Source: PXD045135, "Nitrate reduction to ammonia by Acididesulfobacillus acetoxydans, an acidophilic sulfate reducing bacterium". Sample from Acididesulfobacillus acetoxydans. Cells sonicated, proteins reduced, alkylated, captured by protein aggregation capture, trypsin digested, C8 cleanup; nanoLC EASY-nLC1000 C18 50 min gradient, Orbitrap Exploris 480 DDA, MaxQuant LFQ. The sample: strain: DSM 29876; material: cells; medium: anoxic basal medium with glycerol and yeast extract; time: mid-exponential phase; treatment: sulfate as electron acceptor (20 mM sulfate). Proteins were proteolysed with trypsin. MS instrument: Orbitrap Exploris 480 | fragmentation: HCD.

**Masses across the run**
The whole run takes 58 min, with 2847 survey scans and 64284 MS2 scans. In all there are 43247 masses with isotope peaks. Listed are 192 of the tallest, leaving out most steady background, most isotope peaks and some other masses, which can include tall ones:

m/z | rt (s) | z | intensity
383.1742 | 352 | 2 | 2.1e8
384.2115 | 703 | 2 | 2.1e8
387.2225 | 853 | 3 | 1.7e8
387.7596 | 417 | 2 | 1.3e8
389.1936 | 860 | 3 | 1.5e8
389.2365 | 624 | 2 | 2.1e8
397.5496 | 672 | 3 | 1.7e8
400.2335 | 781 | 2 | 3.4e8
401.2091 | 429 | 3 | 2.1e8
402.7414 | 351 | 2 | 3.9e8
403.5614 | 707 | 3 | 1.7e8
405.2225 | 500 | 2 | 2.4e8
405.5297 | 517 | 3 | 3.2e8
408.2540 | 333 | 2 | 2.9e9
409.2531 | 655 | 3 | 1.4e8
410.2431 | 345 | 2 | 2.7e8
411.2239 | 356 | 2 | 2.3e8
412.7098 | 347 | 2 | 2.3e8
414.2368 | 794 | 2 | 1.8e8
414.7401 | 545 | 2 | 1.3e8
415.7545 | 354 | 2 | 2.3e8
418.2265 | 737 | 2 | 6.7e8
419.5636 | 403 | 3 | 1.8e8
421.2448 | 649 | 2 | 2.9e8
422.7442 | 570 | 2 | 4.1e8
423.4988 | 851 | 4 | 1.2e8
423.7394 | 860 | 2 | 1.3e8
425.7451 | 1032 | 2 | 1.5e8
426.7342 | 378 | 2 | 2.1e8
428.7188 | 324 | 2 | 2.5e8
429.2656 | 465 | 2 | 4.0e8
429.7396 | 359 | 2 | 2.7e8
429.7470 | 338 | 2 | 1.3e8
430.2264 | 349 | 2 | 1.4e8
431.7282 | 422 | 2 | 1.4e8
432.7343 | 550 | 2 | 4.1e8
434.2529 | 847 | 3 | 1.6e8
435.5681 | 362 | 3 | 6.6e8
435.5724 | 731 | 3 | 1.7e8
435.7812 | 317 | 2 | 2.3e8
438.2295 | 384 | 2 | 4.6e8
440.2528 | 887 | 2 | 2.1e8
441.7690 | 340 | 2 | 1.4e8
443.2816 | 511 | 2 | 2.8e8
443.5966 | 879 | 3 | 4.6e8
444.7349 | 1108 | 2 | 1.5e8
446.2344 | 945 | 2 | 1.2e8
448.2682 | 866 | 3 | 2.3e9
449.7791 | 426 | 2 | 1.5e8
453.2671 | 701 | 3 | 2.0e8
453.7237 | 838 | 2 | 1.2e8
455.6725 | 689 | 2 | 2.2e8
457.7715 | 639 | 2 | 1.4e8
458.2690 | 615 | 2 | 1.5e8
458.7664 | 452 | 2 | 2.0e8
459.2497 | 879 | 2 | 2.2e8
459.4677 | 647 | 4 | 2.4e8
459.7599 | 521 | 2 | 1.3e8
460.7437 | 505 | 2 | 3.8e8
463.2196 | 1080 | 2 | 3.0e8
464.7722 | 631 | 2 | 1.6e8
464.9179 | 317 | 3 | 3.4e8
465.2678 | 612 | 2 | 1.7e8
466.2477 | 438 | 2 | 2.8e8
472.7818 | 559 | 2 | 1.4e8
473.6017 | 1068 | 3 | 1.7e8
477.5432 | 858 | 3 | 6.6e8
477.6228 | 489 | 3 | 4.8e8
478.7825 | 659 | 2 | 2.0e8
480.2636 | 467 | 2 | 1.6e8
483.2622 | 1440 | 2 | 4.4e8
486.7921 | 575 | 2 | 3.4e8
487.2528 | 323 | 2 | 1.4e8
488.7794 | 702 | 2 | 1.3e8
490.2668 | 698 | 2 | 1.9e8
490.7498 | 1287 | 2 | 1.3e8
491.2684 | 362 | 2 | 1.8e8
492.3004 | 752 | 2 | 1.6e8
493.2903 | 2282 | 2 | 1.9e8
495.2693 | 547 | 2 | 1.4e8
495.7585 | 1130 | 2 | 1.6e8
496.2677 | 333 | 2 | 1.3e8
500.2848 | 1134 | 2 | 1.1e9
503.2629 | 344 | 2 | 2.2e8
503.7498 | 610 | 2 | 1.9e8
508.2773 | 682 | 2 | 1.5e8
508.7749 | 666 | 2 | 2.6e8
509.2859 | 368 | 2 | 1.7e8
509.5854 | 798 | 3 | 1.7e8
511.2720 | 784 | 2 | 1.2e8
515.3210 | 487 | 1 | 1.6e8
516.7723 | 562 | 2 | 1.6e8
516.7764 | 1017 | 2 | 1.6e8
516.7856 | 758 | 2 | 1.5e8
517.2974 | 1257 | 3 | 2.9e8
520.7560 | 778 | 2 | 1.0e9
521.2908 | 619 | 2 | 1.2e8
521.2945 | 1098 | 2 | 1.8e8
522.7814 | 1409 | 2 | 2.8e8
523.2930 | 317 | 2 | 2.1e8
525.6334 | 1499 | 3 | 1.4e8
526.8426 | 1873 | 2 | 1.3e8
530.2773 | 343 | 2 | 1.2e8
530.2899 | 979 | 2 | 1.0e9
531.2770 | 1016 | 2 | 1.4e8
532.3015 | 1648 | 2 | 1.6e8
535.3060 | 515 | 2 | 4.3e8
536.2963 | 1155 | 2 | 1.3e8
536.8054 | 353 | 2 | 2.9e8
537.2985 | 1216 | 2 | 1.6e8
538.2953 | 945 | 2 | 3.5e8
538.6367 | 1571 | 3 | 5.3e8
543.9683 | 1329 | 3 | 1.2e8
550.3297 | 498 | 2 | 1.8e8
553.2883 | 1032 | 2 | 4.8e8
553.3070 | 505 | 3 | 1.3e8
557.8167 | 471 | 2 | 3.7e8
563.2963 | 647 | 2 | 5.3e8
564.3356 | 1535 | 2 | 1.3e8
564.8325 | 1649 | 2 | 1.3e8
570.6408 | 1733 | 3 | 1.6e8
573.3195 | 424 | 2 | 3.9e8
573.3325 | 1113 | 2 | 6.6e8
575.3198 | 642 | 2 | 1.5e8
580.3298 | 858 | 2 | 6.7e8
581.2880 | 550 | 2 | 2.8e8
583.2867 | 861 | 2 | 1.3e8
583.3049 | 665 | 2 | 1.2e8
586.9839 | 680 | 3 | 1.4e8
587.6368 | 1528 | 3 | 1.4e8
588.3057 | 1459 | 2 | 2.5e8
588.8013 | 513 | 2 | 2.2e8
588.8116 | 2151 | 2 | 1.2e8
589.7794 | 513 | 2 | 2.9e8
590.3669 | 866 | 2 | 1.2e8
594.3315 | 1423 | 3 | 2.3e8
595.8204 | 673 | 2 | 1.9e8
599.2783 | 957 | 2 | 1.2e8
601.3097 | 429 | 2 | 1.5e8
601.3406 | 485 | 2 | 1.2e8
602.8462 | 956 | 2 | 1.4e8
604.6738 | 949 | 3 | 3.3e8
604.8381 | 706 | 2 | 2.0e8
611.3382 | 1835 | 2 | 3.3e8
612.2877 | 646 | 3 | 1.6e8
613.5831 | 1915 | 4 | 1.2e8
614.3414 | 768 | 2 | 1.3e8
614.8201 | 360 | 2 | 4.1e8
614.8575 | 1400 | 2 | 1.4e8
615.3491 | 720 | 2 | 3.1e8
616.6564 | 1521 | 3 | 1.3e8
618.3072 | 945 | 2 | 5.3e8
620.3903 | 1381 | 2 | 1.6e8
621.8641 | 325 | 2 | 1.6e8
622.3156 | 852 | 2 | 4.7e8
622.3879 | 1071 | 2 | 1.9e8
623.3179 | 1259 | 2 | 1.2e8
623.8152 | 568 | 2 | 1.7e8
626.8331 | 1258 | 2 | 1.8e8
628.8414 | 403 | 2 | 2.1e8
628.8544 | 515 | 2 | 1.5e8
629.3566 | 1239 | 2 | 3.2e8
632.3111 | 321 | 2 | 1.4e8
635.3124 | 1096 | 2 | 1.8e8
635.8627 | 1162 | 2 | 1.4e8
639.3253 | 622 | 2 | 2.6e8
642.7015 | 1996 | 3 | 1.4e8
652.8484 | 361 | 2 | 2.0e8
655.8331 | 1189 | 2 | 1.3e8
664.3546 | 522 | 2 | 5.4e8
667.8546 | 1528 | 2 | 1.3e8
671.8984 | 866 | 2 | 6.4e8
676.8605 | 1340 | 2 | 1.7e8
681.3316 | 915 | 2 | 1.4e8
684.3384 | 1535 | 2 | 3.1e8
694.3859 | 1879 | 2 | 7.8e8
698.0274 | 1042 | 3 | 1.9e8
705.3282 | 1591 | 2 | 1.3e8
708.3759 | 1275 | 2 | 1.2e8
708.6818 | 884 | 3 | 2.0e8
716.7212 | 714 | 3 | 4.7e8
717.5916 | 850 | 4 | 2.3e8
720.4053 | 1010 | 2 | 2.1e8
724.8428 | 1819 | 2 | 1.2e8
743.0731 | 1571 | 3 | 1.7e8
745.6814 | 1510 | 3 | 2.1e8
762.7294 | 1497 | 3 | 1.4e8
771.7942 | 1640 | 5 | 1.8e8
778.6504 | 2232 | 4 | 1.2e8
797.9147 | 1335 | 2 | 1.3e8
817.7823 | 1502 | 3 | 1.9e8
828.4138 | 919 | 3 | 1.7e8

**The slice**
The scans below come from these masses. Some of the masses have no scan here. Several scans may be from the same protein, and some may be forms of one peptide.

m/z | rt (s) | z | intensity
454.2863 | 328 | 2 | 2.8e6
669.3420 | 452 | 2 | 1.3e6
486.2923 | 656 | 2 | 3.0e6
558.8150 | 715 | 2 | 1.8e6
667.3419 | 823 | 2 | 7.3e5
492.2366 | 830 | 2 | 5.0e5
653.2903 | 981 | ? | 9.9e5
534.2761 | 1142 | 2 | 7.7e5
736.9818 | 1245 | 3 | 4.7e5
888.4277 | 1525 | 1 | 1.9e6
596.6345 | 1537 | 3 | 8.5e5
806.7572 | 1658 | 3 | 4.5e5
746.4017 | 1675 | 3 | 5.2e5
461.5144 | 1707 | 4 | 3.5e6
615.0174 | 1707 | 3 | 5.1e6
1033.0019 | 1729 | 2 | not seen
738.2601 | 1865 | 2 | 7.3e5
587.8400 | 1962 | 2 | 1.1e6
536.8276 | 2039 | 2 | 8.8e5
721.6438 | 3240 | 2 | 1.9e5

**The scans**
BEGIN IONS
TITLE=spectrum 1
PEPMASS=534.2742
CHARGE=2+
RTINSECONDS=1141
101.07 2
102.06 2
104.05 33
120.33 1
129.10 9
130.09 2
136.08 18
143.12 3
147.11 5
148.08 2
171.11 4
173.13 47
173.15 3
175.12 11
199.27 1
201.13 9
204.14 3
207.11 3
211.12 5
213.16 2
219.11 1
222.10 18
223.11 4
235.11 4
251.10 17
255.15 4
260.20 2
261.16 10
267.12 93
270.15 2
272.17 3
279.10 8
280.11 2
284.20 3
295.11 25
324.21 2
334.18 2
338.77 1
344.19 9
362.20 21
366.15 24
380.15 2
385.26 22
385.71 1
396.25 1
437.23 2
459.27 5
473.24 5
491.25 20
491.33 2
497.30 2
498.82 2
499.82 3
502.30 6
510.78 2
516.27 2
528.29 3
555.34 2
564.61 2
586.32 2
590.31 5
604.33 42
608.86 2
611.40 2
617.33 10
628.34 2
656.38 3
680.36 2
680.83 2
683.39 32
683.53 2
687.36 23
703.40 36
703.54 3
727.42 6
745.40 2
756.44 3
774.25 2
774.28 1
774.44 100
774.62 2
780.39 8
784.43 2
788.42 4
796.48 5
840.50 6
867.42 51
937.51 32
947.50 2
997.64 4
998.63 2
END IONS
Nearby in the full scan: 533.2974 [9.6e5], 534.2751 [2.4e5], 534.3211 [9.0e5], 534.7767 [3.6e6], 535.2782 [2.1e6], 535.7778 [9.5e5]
Matches:
* SISYDEVVR [0.99]
Marked peaks:
102.06	immonium E
136.08	immonium Y
173.13	a(2)
175.12	y(1)
201.13	b(2)
270.15	b(3)-H2O
502.30	y(4)
617.33	y(5)
780.39	y(6)
867.42	y(7)
Likely interfering peptide: MYAVIETGGK (2+, m/z 534.78): y(1) 147.11, y(2) 204.14, y(3) 261.16, b(2) 295.11, y(4) 362.20, b(3) 366.15, y(5) 491.25, y(6) 604.33, y(7) 703.40, y(8) 774.44, y(9) 937.51

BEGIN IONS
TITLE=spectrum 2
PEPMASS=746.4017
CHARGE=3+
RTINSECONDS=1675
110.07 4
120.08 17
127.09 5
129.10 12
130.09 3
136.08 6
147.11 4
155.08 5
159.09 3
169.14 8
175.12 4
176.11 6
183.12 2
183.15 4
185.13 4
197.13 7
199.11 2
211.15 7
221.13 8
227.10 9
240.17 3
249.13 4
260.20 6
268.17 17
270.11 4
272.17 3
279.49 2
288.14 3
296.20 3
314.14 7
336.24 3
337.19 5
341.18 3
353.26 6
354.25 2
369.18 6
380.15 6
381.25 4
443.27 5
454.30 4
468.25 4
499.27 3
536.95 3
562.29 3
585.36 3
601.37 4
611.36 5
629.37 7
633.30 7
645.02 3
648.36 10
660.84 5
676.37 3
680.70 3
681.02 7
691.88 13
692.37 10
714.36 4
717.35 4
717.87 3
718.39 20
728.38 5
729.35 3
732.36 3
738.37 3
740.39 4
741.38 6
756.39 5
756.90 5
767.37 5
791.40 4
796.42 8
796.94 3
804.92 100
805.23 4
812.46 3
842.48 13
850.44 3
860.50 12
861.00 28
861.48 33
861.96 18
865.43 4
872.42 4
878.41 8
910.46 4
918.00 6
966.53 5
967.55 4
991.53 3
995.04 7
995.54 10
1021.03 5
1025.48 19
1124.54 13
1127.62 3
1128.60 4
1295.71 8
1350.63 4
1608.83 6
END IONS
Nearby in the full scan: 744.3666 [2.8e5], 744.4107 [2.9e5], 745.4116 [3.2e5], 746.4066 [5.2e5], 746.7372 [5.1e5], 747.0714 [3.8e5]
Matches:
* FTGPLLPESPENLPAREELK [0.99]
Marked peaks:
120.08	immonium F
129.10	y(1)-H2O
130.09	y(1)-NH3
147.11	y(1)
221.13	a(2)
249.13	b(2)
260.20	y(2)
268.17	int. GPL
288.14	b(3)-H2O
314.14	int. PES
381.25	int. GPLL
601.37	a(6)
611.36	b(6)-H2O
629.37	b(6)
648.36	y(11)++
691.88	y(12)++
756.39	y(13)++
796.42	y(14)-NH3++
804.92	y(14)++
842.48	y(7)
918.00	y(16)++
966.53	y(17)++
995.04	y(18)++
995.54	y(18)++ isotope
1295.71	y(11)
1608.83	y(14)

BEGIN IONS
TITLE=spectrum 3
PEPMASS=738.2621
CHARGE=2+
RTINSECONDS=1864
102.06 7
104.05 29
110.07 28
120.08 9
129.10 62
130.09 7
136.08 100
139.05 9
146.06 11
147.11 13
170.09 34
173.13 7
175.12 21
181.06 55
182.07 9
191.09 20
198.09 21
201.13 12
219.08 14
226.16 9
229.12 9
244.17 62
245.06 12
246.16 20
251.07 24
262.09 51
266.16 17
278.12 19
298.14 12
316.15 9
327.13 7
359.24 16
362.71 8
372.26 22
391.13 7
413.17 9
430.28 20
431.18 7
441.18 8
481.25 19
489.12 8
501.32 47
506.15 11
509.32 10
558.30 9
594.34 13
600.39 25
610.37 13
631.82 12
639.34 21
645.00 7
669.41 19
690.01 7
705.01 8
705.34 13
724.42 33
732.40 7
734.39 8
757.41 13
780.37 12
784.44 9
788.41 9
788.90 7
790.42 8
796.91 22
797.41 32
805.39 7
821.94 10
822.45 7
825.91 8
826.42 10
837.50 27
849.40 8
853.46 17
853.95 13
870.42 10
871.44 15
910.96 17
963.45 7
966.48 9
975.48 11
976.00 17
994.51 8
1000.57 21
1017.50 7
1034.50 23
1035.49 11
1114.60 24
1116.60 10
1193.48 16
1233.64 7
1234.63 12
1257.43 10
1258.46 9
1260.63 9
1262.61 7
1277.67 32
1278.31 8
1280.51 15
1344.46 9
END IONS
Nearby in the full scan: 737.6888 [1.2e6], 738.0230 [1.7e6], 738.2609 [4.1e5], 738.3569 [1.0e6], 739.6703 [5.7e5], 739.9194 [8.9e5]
Matches: none found
Part of the spectrum fits: NM(+15.99)EDIDSIYNYINTHKPK (3+, m/z 737.69): y(1) 147.11, y(2) 244.17, b(2) 262.09, y(3) 372.26, b(3) 391.13, b(4) 506.15, y(4) 509.32, y(6) 724.42, y(9) 1114.60, y(10) 1277.67

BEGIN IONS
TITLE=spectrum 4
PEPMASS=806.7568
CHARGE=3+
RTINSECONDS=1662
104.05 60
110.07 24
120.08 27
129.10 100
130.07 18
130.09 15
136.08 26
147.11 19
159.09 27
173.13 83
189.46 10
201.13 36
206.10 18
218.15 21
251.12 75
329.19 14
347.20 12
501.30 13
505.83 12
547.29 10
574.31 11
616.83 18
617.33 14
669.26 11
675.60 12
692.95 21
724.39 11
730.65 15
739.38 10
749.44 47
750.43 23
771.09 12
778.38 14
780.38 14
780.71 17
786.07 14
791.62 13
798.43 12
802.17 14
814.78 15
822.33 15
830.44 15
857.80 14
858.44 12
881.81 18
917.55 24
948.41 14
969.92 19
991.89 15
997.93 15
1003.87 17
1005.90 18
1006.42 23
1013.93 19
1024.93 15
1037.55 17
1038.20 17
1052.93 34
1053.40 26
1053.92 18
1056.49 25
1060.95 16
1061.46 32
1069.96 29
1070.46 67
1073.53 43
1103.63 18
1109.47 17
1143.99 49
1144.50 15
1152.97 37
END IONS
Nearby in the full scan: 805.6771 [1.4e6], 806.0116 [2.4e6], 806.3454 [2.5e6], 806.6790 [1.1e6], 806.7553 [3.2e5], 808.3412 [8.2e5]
Matches:
* LSGIQHLPAWELDQQQNIEAK [0.90]
Marked peaks:
110.07	immonium H
129.10	y(1)-H2O
130.09	y(1)-NH3
147.11	y(1)
159.09	immonium W
173.13	a(2)
201.13	b(2)
218.15	y(2)
329.19	y(3)-H2O
347.20	y(3)
616.83	b(11)++
749.44	b(7)
778.38	y(13)-NH3++
830.44	y(7)
1073.53	y(9)

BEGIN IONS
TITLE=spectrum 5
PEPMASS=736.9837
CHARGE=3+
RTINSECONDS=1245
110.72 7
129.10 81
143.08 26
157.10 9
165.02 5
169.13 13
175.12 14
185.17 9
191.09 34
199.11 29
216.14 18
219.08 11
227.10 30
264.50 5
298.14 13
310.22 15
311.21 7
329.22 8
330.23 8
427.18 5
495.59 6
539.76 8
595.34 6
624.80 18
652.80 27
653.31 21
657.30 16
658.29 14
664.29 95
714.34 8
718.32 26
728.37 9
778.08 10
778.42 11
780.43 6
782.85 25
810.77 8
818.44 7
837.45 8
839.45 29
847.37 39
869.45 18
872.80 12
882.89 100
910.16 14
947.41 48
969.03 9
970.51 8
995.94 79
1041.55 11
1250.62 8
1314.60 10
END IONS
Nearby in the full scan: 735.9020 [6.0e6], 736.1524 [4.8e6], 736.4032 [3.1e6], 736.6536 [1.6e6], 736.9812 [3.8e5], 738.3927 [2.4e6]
Matches:
* SMPEAEEMPEAERMSEAER [0.99]
Marked peaks:
175.12	y(1)
191.09	a(2)
219.08	b(2)
298.14	int. PEA
427.18	int. PEAE
539.76	y(9)++
652.80	y(11)++
664.29	y(17)+++
718.32	y(12)++
782.85	y(13)++
847.37	y(14)++
882.89	y(15)++
947.41	y(16)++
995.94	y(17)++

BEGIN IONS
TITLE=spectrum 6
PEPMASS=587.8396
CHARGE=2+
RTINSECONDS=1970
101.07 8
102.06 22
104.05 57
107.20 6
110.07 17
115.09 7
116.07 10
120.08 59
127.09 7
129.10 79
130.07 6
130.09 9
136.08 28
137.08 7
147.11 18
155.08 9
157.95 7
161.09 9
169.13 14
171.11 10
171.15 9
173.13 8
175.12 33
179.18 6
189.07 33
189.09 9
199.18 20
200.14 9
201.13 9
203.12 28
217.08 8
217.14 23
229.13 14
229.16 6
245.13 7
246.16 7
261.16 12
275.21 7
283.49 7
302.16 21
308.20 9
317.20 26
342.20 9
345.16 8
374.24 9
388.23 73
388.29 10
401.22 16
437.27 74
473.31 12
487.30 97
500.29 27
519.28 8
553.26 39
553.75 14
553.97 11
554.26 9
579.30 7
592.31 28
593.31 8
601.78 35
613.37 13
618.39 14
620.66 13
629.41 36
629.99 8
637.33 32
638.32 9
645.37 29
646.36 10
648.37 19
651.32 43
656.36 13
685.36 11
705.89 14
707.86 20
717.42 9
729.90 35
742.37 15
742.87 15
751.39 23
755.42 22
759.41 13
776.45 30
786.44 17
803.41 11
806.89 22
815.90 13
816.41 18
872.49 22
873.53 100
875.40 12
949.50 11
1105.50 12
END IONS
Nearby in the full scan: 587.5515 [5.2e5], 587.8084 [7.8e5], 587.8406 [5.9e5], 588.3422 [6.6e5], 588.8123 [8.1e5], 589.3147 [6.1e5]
Matches:
* MGIPFGVVINK [0.99]
Marked peaks:
104.05	immonium M
120.08	immonium F
129.10	y(1)-H2O
130.09	y(1)-NH3
147.11	y(1)
189.07	b(2)
261.16	y(2)
302.16	b(3)
374.24	y(3)
401.22	int. PFGV
437.27	y(8)++
473.31	y(4)
500.29	int. PFGVV
613.37	int. PFGVVI
629.41	y(6)
873.53	y(8)
Likely interfering peptide: MVNIAMHGHNPVLSEMVVAAAR (4+, m/z 587.55): y(1) 175.12, y(2) 246.16, y(3) 317.20, b(3) 345.16, y(4) 388.23, y(5) 487.30

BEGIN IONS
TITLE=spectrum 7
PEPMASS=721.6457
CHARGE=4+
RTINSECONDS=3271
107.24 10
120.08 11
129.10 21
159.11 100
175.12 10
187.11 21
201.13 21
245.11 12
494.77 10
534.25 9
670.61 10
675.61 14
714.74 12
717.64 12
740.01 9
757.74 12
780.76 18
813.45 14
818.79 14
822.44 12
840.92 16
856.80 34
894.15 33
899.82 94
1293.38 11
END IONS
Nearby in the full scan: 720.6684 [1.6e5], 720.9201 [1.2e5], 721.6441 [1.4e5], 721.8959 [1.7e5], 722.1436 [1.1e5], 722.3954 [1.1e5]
Matches: unknown

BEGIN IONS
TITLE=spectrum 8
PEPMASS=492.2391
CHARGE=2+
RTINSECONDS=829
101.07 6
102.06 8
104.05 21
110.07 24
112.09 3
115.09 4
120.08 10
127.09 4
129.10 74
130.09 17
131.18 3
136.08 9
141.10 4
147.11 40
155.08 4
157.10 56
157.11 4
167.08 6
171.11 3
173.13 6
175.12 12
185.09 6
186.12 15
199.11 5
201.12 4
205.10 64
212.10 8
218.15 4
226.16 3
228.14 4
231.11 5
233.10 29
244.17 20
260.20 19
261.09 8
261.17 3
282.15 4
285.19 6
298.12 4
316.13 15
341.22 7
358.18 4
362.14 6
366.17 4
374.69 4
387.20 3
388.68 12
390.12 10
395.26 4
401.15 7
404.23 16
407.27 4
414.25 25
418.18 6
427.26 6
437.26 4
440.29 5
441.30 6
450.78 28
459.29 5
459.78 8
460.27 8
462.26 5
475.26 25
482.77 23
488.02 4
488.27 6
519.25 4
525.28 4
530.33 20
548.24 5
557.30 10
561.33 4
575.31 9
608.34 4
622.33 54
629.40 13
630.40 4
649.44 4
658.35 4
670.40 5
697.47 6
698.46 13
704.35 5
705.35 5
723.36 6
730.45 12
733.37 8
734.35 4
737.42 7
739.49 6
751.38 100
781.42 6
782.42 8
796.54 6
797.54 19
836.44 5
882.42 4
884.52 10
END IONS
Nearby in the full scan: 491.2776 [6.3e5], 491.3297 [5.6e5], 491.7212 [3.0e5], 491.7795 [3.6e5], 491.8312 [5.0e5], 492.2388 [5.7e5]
Matches:
* TMEFATQR [0.99]
Marked peaks:
101.07	immonium Q
102.06	immonium E
104.05	immonium M
112.09	immonium R-NH3
120.08	immonium F
175.12	y(1)
205.10	a(2)
233.10	b(2)
362.14	b(3)
387.20	y(3)-NH3
404.23	y(3)
475.26	y(4)
622.33	y(5)
733.37	y(6)-H2O
734.35	y(6)-NH3
751.38	y(6)
882.42	y(7)
Likely interfering peptide: VGPTVAAAVAK (2+, m/z 492.30): y(1) 147.11, b(2) 157.10, y(2) 218.15, y(5) 459.29, y(6) 530.33, y(7) 629.40, y(8) 730.45

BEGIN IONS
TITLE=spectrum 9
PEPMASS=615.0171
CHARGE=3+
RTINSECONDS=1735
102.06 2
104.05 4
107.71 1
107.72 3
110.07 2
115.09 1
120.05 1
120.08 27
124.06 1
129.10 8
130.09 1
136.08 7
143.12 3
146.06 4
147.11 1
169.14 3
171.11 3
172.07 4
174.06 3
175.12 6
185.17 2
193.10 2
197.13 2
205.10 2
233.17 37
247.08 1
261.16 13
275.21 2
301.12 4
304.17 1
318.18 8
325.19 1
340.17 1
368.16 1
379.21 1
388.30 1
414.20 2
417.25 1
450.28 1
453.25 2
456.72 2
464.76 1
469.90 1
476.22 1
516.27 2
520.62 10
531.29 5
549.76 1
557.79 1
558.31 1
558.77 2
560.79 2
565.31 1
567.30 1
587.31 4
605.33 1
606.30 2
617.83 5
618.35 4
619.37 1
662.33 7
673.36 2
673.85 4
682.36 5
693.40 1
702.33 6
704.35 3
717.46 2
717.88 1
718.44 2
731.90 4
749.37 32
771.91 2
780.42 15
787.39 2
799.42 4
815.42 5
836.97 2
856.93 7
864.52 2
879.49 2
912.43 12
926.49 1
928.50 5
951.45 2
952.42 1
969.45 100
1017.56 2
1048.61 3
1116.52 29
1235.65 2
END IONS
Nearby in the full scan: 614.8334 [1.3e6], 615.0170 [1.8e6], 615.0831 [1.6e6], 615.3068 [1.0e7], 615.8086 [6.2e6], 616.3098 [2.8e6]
Matches:
* GLLPVQNELWKDKFR [0.99]
Marked peaks:
102.06	immonium E
120.08	immonium F
143.12	a(2)
171.11	b(2)
175.12	y(1)
450.28	y(3)
520.62	y(12)+++
558.31	y(13)+++
565.31	y(4)
673.36	y(10)-H2O++
673.85	y(10)-NH3++
682.36	y(10)++
693.40	y(5)
731.90	y(11)++
771.91	y(12)-NH3++
780.42	y(12)++
836.97	y(13)++
879.49	y(6)
1235.65	y(9)
Likely interfering peptide: IFGYSMNIER (2+, m/z 615.31): b(2) 261.16, y(2) 304.17, b(3) 318.18, y(3) 417.25, y(4) 531.29, y(5) 662.33, y(6) 749.37, y(7) 912.43, y(8) 969.45, y(9) 1116.52

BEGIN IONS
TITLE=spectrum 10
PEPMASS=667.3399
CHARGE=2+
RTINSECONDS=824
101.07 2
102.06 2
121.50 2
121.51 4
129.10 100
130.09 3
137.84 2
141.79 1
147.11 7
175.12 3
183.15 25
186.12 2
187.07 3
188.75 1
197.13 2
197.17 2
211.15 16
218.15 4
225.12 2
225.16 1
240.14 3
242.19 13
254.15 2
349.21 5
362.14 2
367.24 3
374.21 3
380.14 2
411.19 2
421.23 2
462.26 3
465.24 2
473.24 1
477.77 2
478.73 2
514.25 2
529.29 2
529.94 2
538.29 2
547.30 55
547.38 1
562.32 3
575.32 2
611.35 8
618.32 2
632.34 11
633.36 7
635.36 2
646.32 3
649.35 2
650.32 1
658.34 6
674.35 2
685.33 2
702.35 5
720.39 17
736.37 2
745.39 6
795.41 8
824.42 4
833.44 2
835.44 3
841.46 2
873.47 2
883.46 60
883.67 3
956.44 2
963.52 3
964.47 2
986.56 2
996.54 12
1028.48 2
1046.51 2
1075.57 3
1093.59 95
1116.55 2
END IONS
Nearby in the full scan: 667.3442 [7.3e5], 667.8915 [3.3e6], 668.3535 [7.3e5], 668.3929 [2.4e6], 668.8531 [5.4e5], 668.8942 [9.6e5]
Matches:
* (-17.03)-QLGEKYGGASAAAK [0.90]
Marked peaks:
101.07	immonium Q
102.06	immonium E
129.10	y(1)-H2O
130.09	y(1)-NH3
147.11	y(1)
197.13	a(2)
218.15	y(2)
225.12	b(2)
254.15	a(3)
411.19	b(4)
462.26	y(10)++
478.73	b(10)-H2O++
514.25	b(11)-H2O++
575.32	y(7)
632.34	y(8)
658.34	precursor-H2O++
674.35	a(6)
685.33	b(6)-NH3
702.35	b(6)
795.41	y(9)
956.44	b(10)-H2O
1028.48	b(11)-NH3
1116.55	b(12)
Likely interfering peptide: LKPIYSANVTTK (2+, m/z 667.89): b(2) 242.19, y(3) 349.21, y(6) 633.36, y(7) 720.39, y(8) 883.46, y(9) 996.54, y(10) 1093.59

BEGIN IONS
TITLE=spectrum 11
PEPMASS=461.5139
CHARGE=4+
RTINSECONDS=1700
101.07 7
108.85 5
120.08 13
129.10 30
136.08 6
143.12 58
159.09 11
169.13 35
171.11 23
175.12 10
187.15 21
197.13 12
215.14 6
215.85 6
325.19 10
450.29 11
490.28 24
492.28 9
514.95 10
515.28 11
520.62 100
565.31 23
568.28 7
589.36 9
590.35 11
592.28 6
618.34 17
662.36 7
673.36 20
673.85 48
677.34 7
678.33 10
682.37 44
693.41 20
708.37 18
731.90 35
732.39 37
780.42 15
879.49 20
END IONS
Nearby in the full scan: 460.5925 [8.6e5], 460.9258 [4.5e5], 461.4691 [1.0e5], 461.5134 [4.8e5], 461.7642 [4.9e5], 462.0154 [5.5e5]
Same neutral mass as scan 9, at another charge. Shared peaks include scan 9's y(3), y(4), y(5), y(6), y(10)++, y(11)++, y(12)++ and y(12)+++.
Matches:
* GLLPVQNELWKDKFR [0.99]
Marked peaks:
101.07	immonium Q
120.08	immonium F
143.12	a(2)
159.09	immonium W
169.13	int. PV-CO
171.11	b(2)
175.12	y(1)
197.13	int. PV
450.29	y(3)
520.62	y(12)+++
565.31	y(4)
568.28	int. PVQNE
618.34	y(9)++
673.36	y(10)-H2O++
673.85	y(10)-NH3++
682.37	y(10)++
693.41	y(5)
731.90	y(11)++
780.42	y(12)++
879.49	y(6)

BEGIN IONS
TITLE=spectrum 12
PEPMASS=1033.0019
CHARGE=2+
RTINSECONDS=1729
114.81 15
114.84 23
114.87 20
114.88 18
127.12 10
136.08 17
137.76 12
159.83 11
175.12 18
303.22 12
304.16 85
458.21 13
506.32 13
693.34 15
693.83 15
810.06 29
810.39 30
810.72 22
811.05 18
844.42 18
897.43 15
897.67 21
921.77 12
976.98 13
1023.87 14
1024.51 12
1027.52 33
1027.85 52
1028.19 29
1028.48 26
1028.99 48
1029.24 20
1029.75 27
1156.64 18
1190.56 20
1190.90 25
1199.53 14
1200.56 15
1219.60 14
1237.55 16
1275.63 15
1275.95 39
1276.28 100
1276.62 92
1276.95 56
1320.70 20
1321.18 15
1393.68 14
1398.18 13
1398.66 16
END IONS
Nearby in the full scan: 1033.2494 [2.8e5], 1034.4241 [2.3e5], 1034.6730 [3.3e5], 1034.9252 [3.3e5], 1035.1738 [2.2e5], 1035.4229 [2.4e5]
Matches: no confident match

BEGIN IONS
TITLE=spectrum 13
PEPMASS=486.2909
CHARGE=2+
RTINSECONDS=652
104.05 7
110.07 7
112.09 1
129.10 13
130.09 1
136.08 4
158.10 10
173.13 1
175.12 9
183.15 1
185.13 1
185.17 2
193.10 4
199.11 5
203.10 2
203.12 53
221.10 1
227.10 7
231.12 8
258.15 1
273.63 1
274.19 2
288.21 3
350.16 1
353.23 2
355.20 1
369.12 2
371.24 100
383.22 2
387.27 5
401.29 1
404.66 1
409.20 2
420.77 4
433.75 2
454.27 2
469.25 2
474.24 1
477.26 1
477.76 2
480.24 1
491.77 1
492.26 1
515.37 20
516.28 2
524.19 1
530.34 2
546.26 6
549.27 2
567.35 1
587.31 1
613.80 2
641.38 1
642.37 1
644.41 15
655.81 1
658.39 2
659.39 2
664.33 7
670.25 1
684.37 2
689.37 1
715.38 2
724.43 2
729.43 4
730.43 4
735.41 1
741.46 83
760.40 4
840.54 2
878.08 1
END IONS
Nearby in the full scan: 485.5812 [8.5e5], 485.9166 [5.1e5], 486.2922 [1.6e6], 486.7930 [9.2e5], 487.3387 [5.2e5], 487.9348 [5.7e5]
Matches:
* MVPEKVLR [0.99]
Marked peaks:
104.05	immonium M
112.09	immonium R-NH3
175.12	y(1)
199.11	int. PE-CO
203.12	a(2)
227.10	int. PE
231.12	b(2)
258.15	int. EK
288.21	y(2)
355.20	int. PEK
371.24	y(6)++
387.27	y(3)
420.77	y(7)++
454.27	int. VPEK
515.37	y(4)
644.41	y(5)
684.37	b(6)
724.43	y(6)-NH3
741.46	y(6)
840.54	y(7)

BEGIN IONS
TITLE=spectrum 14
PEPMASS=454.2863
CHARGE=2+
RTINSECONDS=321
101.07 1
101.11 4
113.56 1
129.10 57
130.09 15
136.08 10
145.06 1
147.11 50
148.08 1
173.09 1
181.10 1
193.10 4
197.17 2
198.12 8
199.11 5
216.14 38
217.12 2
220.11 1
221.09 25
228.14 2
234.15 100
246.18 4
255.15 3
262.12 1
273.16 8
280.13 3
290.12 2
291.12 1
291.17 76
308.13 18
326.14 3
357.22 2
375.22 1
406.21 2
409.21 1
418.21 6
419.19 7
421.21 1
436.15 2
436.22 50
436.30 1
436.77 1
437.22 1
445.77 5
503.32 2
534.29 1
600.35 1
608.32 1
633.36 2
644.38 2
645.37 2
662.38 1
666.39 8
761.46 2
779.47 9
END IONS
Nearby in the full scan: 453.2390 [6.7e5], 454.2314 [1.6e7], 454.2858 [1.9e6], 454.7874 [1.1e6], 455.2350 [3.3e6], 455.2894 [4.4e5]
Matches:
* KLYKEVK [0.99]
Marked peaks:
101.11	a(1)
129.10	y(1)-H2O
130.09	y(1)-NH3
136.08	immonium Y
147.11	y(1)
246.18	y(2)
357.22	y(3)-H2O
375.22	y(3)
421.21	int. YKE
445.77	precursor-NH3++
503.32	y(4)
644.38	b(5)-H2O
645.37	b(5)-NH3
662.38	b(5)
666.39	y(5)
761.46	b(6)
779.47	y(6)

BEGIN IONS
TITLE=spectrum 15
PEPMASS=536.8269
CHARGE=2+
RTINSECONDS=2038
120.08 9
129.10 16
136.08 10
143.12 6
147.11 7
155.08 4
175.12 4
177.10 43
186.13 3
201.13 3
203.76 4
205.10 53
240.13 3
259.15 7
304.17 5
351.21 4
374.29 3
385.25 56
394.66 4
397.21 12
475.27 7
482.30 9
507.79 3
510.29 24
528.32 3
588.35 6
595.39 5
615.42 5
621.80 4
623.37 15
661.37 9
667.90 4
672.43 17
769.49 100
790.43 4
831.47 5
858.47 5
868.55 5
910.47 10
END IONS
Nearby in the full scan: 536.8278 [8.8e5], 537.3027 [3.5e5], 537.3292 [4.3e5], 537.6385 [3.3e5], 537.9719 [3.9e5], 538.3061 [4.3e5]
Matches:
* GFVPGLELIK [0.90]
Marked peaks:
120.08	immonium F
129.10	y(1)-H2O
147.11	y(1)
155.08	int. PG
177.10	a(2)
205.10	b(2)
304.17	b(3)
385.25	y(7)++
397.21	int. PGLE
510.29	int. PGLEL
623.37	int. PGLELI
672.43	y(6)
769.49	y(7)
868.55	y(8)

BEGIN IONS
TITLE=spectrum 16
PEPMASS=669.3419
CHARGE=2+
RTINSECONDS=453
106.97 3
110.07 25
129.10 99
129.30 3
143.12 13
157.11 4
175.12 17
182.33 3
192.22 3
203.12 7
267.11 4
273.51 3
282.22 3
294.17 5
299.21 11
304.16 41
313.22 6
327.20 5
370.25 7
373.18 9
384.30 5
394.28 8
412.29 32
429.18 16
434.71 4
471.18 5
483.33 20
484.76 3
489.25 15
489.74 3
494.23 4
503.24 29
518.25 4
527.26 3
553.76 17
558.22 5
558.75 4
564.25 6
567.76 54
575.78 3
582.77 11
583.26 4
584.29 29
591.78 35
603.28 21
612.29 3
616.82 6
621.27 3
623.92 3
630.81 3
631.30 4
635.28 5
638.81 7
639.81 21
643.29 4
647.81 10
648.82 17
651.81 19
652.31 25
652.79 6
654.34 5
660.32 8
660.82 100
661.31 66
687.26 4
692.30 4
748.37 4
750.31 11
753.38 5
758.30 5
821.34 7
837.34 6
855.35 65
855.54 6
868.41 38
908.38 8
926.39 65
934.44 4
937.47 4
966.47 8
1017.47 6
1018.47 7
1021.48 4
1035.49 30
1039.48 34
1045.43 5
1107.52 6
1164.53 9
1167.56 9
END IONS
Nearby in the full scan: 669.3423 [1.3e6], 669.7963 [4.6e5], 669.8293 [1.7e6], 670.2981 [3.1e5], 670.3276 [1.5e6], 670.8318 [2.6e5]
Matches:
* AVKIAPAEEHGES [0.99]
Marked peaks:
110.07	immonium H
143.12	a(2)
299.21	b(3)
313.22	int. KIA
384.30	a(4)
394.28	b(4)-H2O
412.29	b(4)
429.18	y(4)
483.33	b(5)
558.22	y(5)
564.25	int. PAEEH
575.78	y(11)-NH3++
584.29	y(11)++
616.82	b(12)++
621.27	int. PAEEHG
660.82	precursor-NH3++
687.26	y(6)
758.30	y(7)
837.34	y(8)-H2O
855.35	y(8)
908.38	y(9)-H2O
926.39	y(9)
1021.48	y(10)-H2O
1039.48	y(10)
1167.56	y(11)
Likely interfering peptide: RTDYERVDER (2+, m/z 669.83): y(1) 175.12, y(2) 304.16, b(3) 373.18, y(7) 966.47, b(8) 1035.49, b(9) 1164.53

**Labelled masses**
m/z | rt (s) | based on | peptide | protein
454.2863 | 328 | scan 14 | KLYKEVK | CobQ/CobB/MinD/ParA nucleotide binding domain protein (A0A8S0W5M2)
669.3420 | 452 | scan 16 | AVKIAPAEEHGES | panD
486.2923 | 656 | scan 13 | MVPEKVLR | 2Fe-2S ferredoxin-type iron-sulfur binding domain protein (A0A8S0Y0B7)
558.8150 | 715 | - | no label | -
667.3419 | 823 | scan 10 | (-17.03)-QLGEKYGGASAAAK | Undecaprenyldiphospho-muramoylpentapeptide beta-N-acetylglucosaminyltransferase (A0A8S0VVY9)
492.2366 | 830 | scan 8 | TMEFATQR | Undecaprenyldiphospho-muramoylpentapeptide beta-N-acetylglucosaminyltransferase (A0A8S0VVY9)
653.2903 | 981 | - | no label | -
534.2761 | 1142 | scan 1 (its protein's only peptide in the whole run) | SISYDEVVR | Glycosyl transferase (A0A8S0XV17) (rests on one peptide)
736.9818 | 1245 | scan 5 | SMPEAEEMPEAERMSEAER | 2Fe-2S ferredoxin-type iron-sulfur binding domain protein (A0A8S0Y0B7)
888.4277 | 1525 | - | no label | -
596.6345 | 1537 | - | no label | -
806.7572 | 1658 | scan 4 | LSGIQHLPAWELDQQQNIEAK | S-adenosyl-L-methionine-dependent methyltransferase (A0A8S0X6D3)
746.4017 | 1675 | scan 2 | FTGPLLPESPENLPAREELK | Undecaprenyldiphospho-muramoylpentapeptide beta-N-acetylglucosaminyltransferase (A0A8S0VVY9)
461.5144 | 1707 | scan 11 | GLLPVQNELWKDKFR | CobQ/CobB/MinD/ParA nucleotide binding domain protein (A0A8S0W5M2)
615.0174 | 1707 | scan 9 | GLLPVQNELWKDKFR | CobQ/CobB/MinD/ParA nucleotide binding domain protein (A0A8S0W5M2)
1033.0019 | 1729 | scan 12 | no label | -
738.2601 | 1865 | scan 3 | no label | -
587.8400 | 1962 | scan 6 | MGIPFGVVINK | CobQ/CobB/MinD/ParA nucleotide binding domain protein (A0A8S0W5M2)
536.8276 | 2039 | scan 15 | GFVPGLELIK | Undecaprenyldiphospho-muramoylpentapeptide beta-N-acetylglucosaminyltransferase (A0A8S0VVY9)
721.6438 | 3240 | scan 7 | no label | -

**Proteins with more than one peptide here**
- Scans 2, 8, 10 and 15: 4 peptides of Undecaprenyldiphospho-muramoylpentapeptide beta-N-acetylglucosaminyltransferase (DEACI_0885, A0A8S0VVY9). These scans cover residues 136-143, 190-209, 278-287 and 368-381 of its 396 residues.
- Scans 5 and 13: 2 peptides of 2Fe-2S ferredoxin-type iron-sulfur binding domain protein (DEACI_0299, A0A8S0Y0B7). These scans cover residues 6-24 and 36-43 of its 210 residues.
- Scans 6, 9, 11 and 14: 3 peptides of CobQ/CobB/MinD/ParA nucleotide binding domain protein (DEACI_4121, A0A8S0W5M2). These scans cover residues 203-213 and 249-270 of its 274 residues.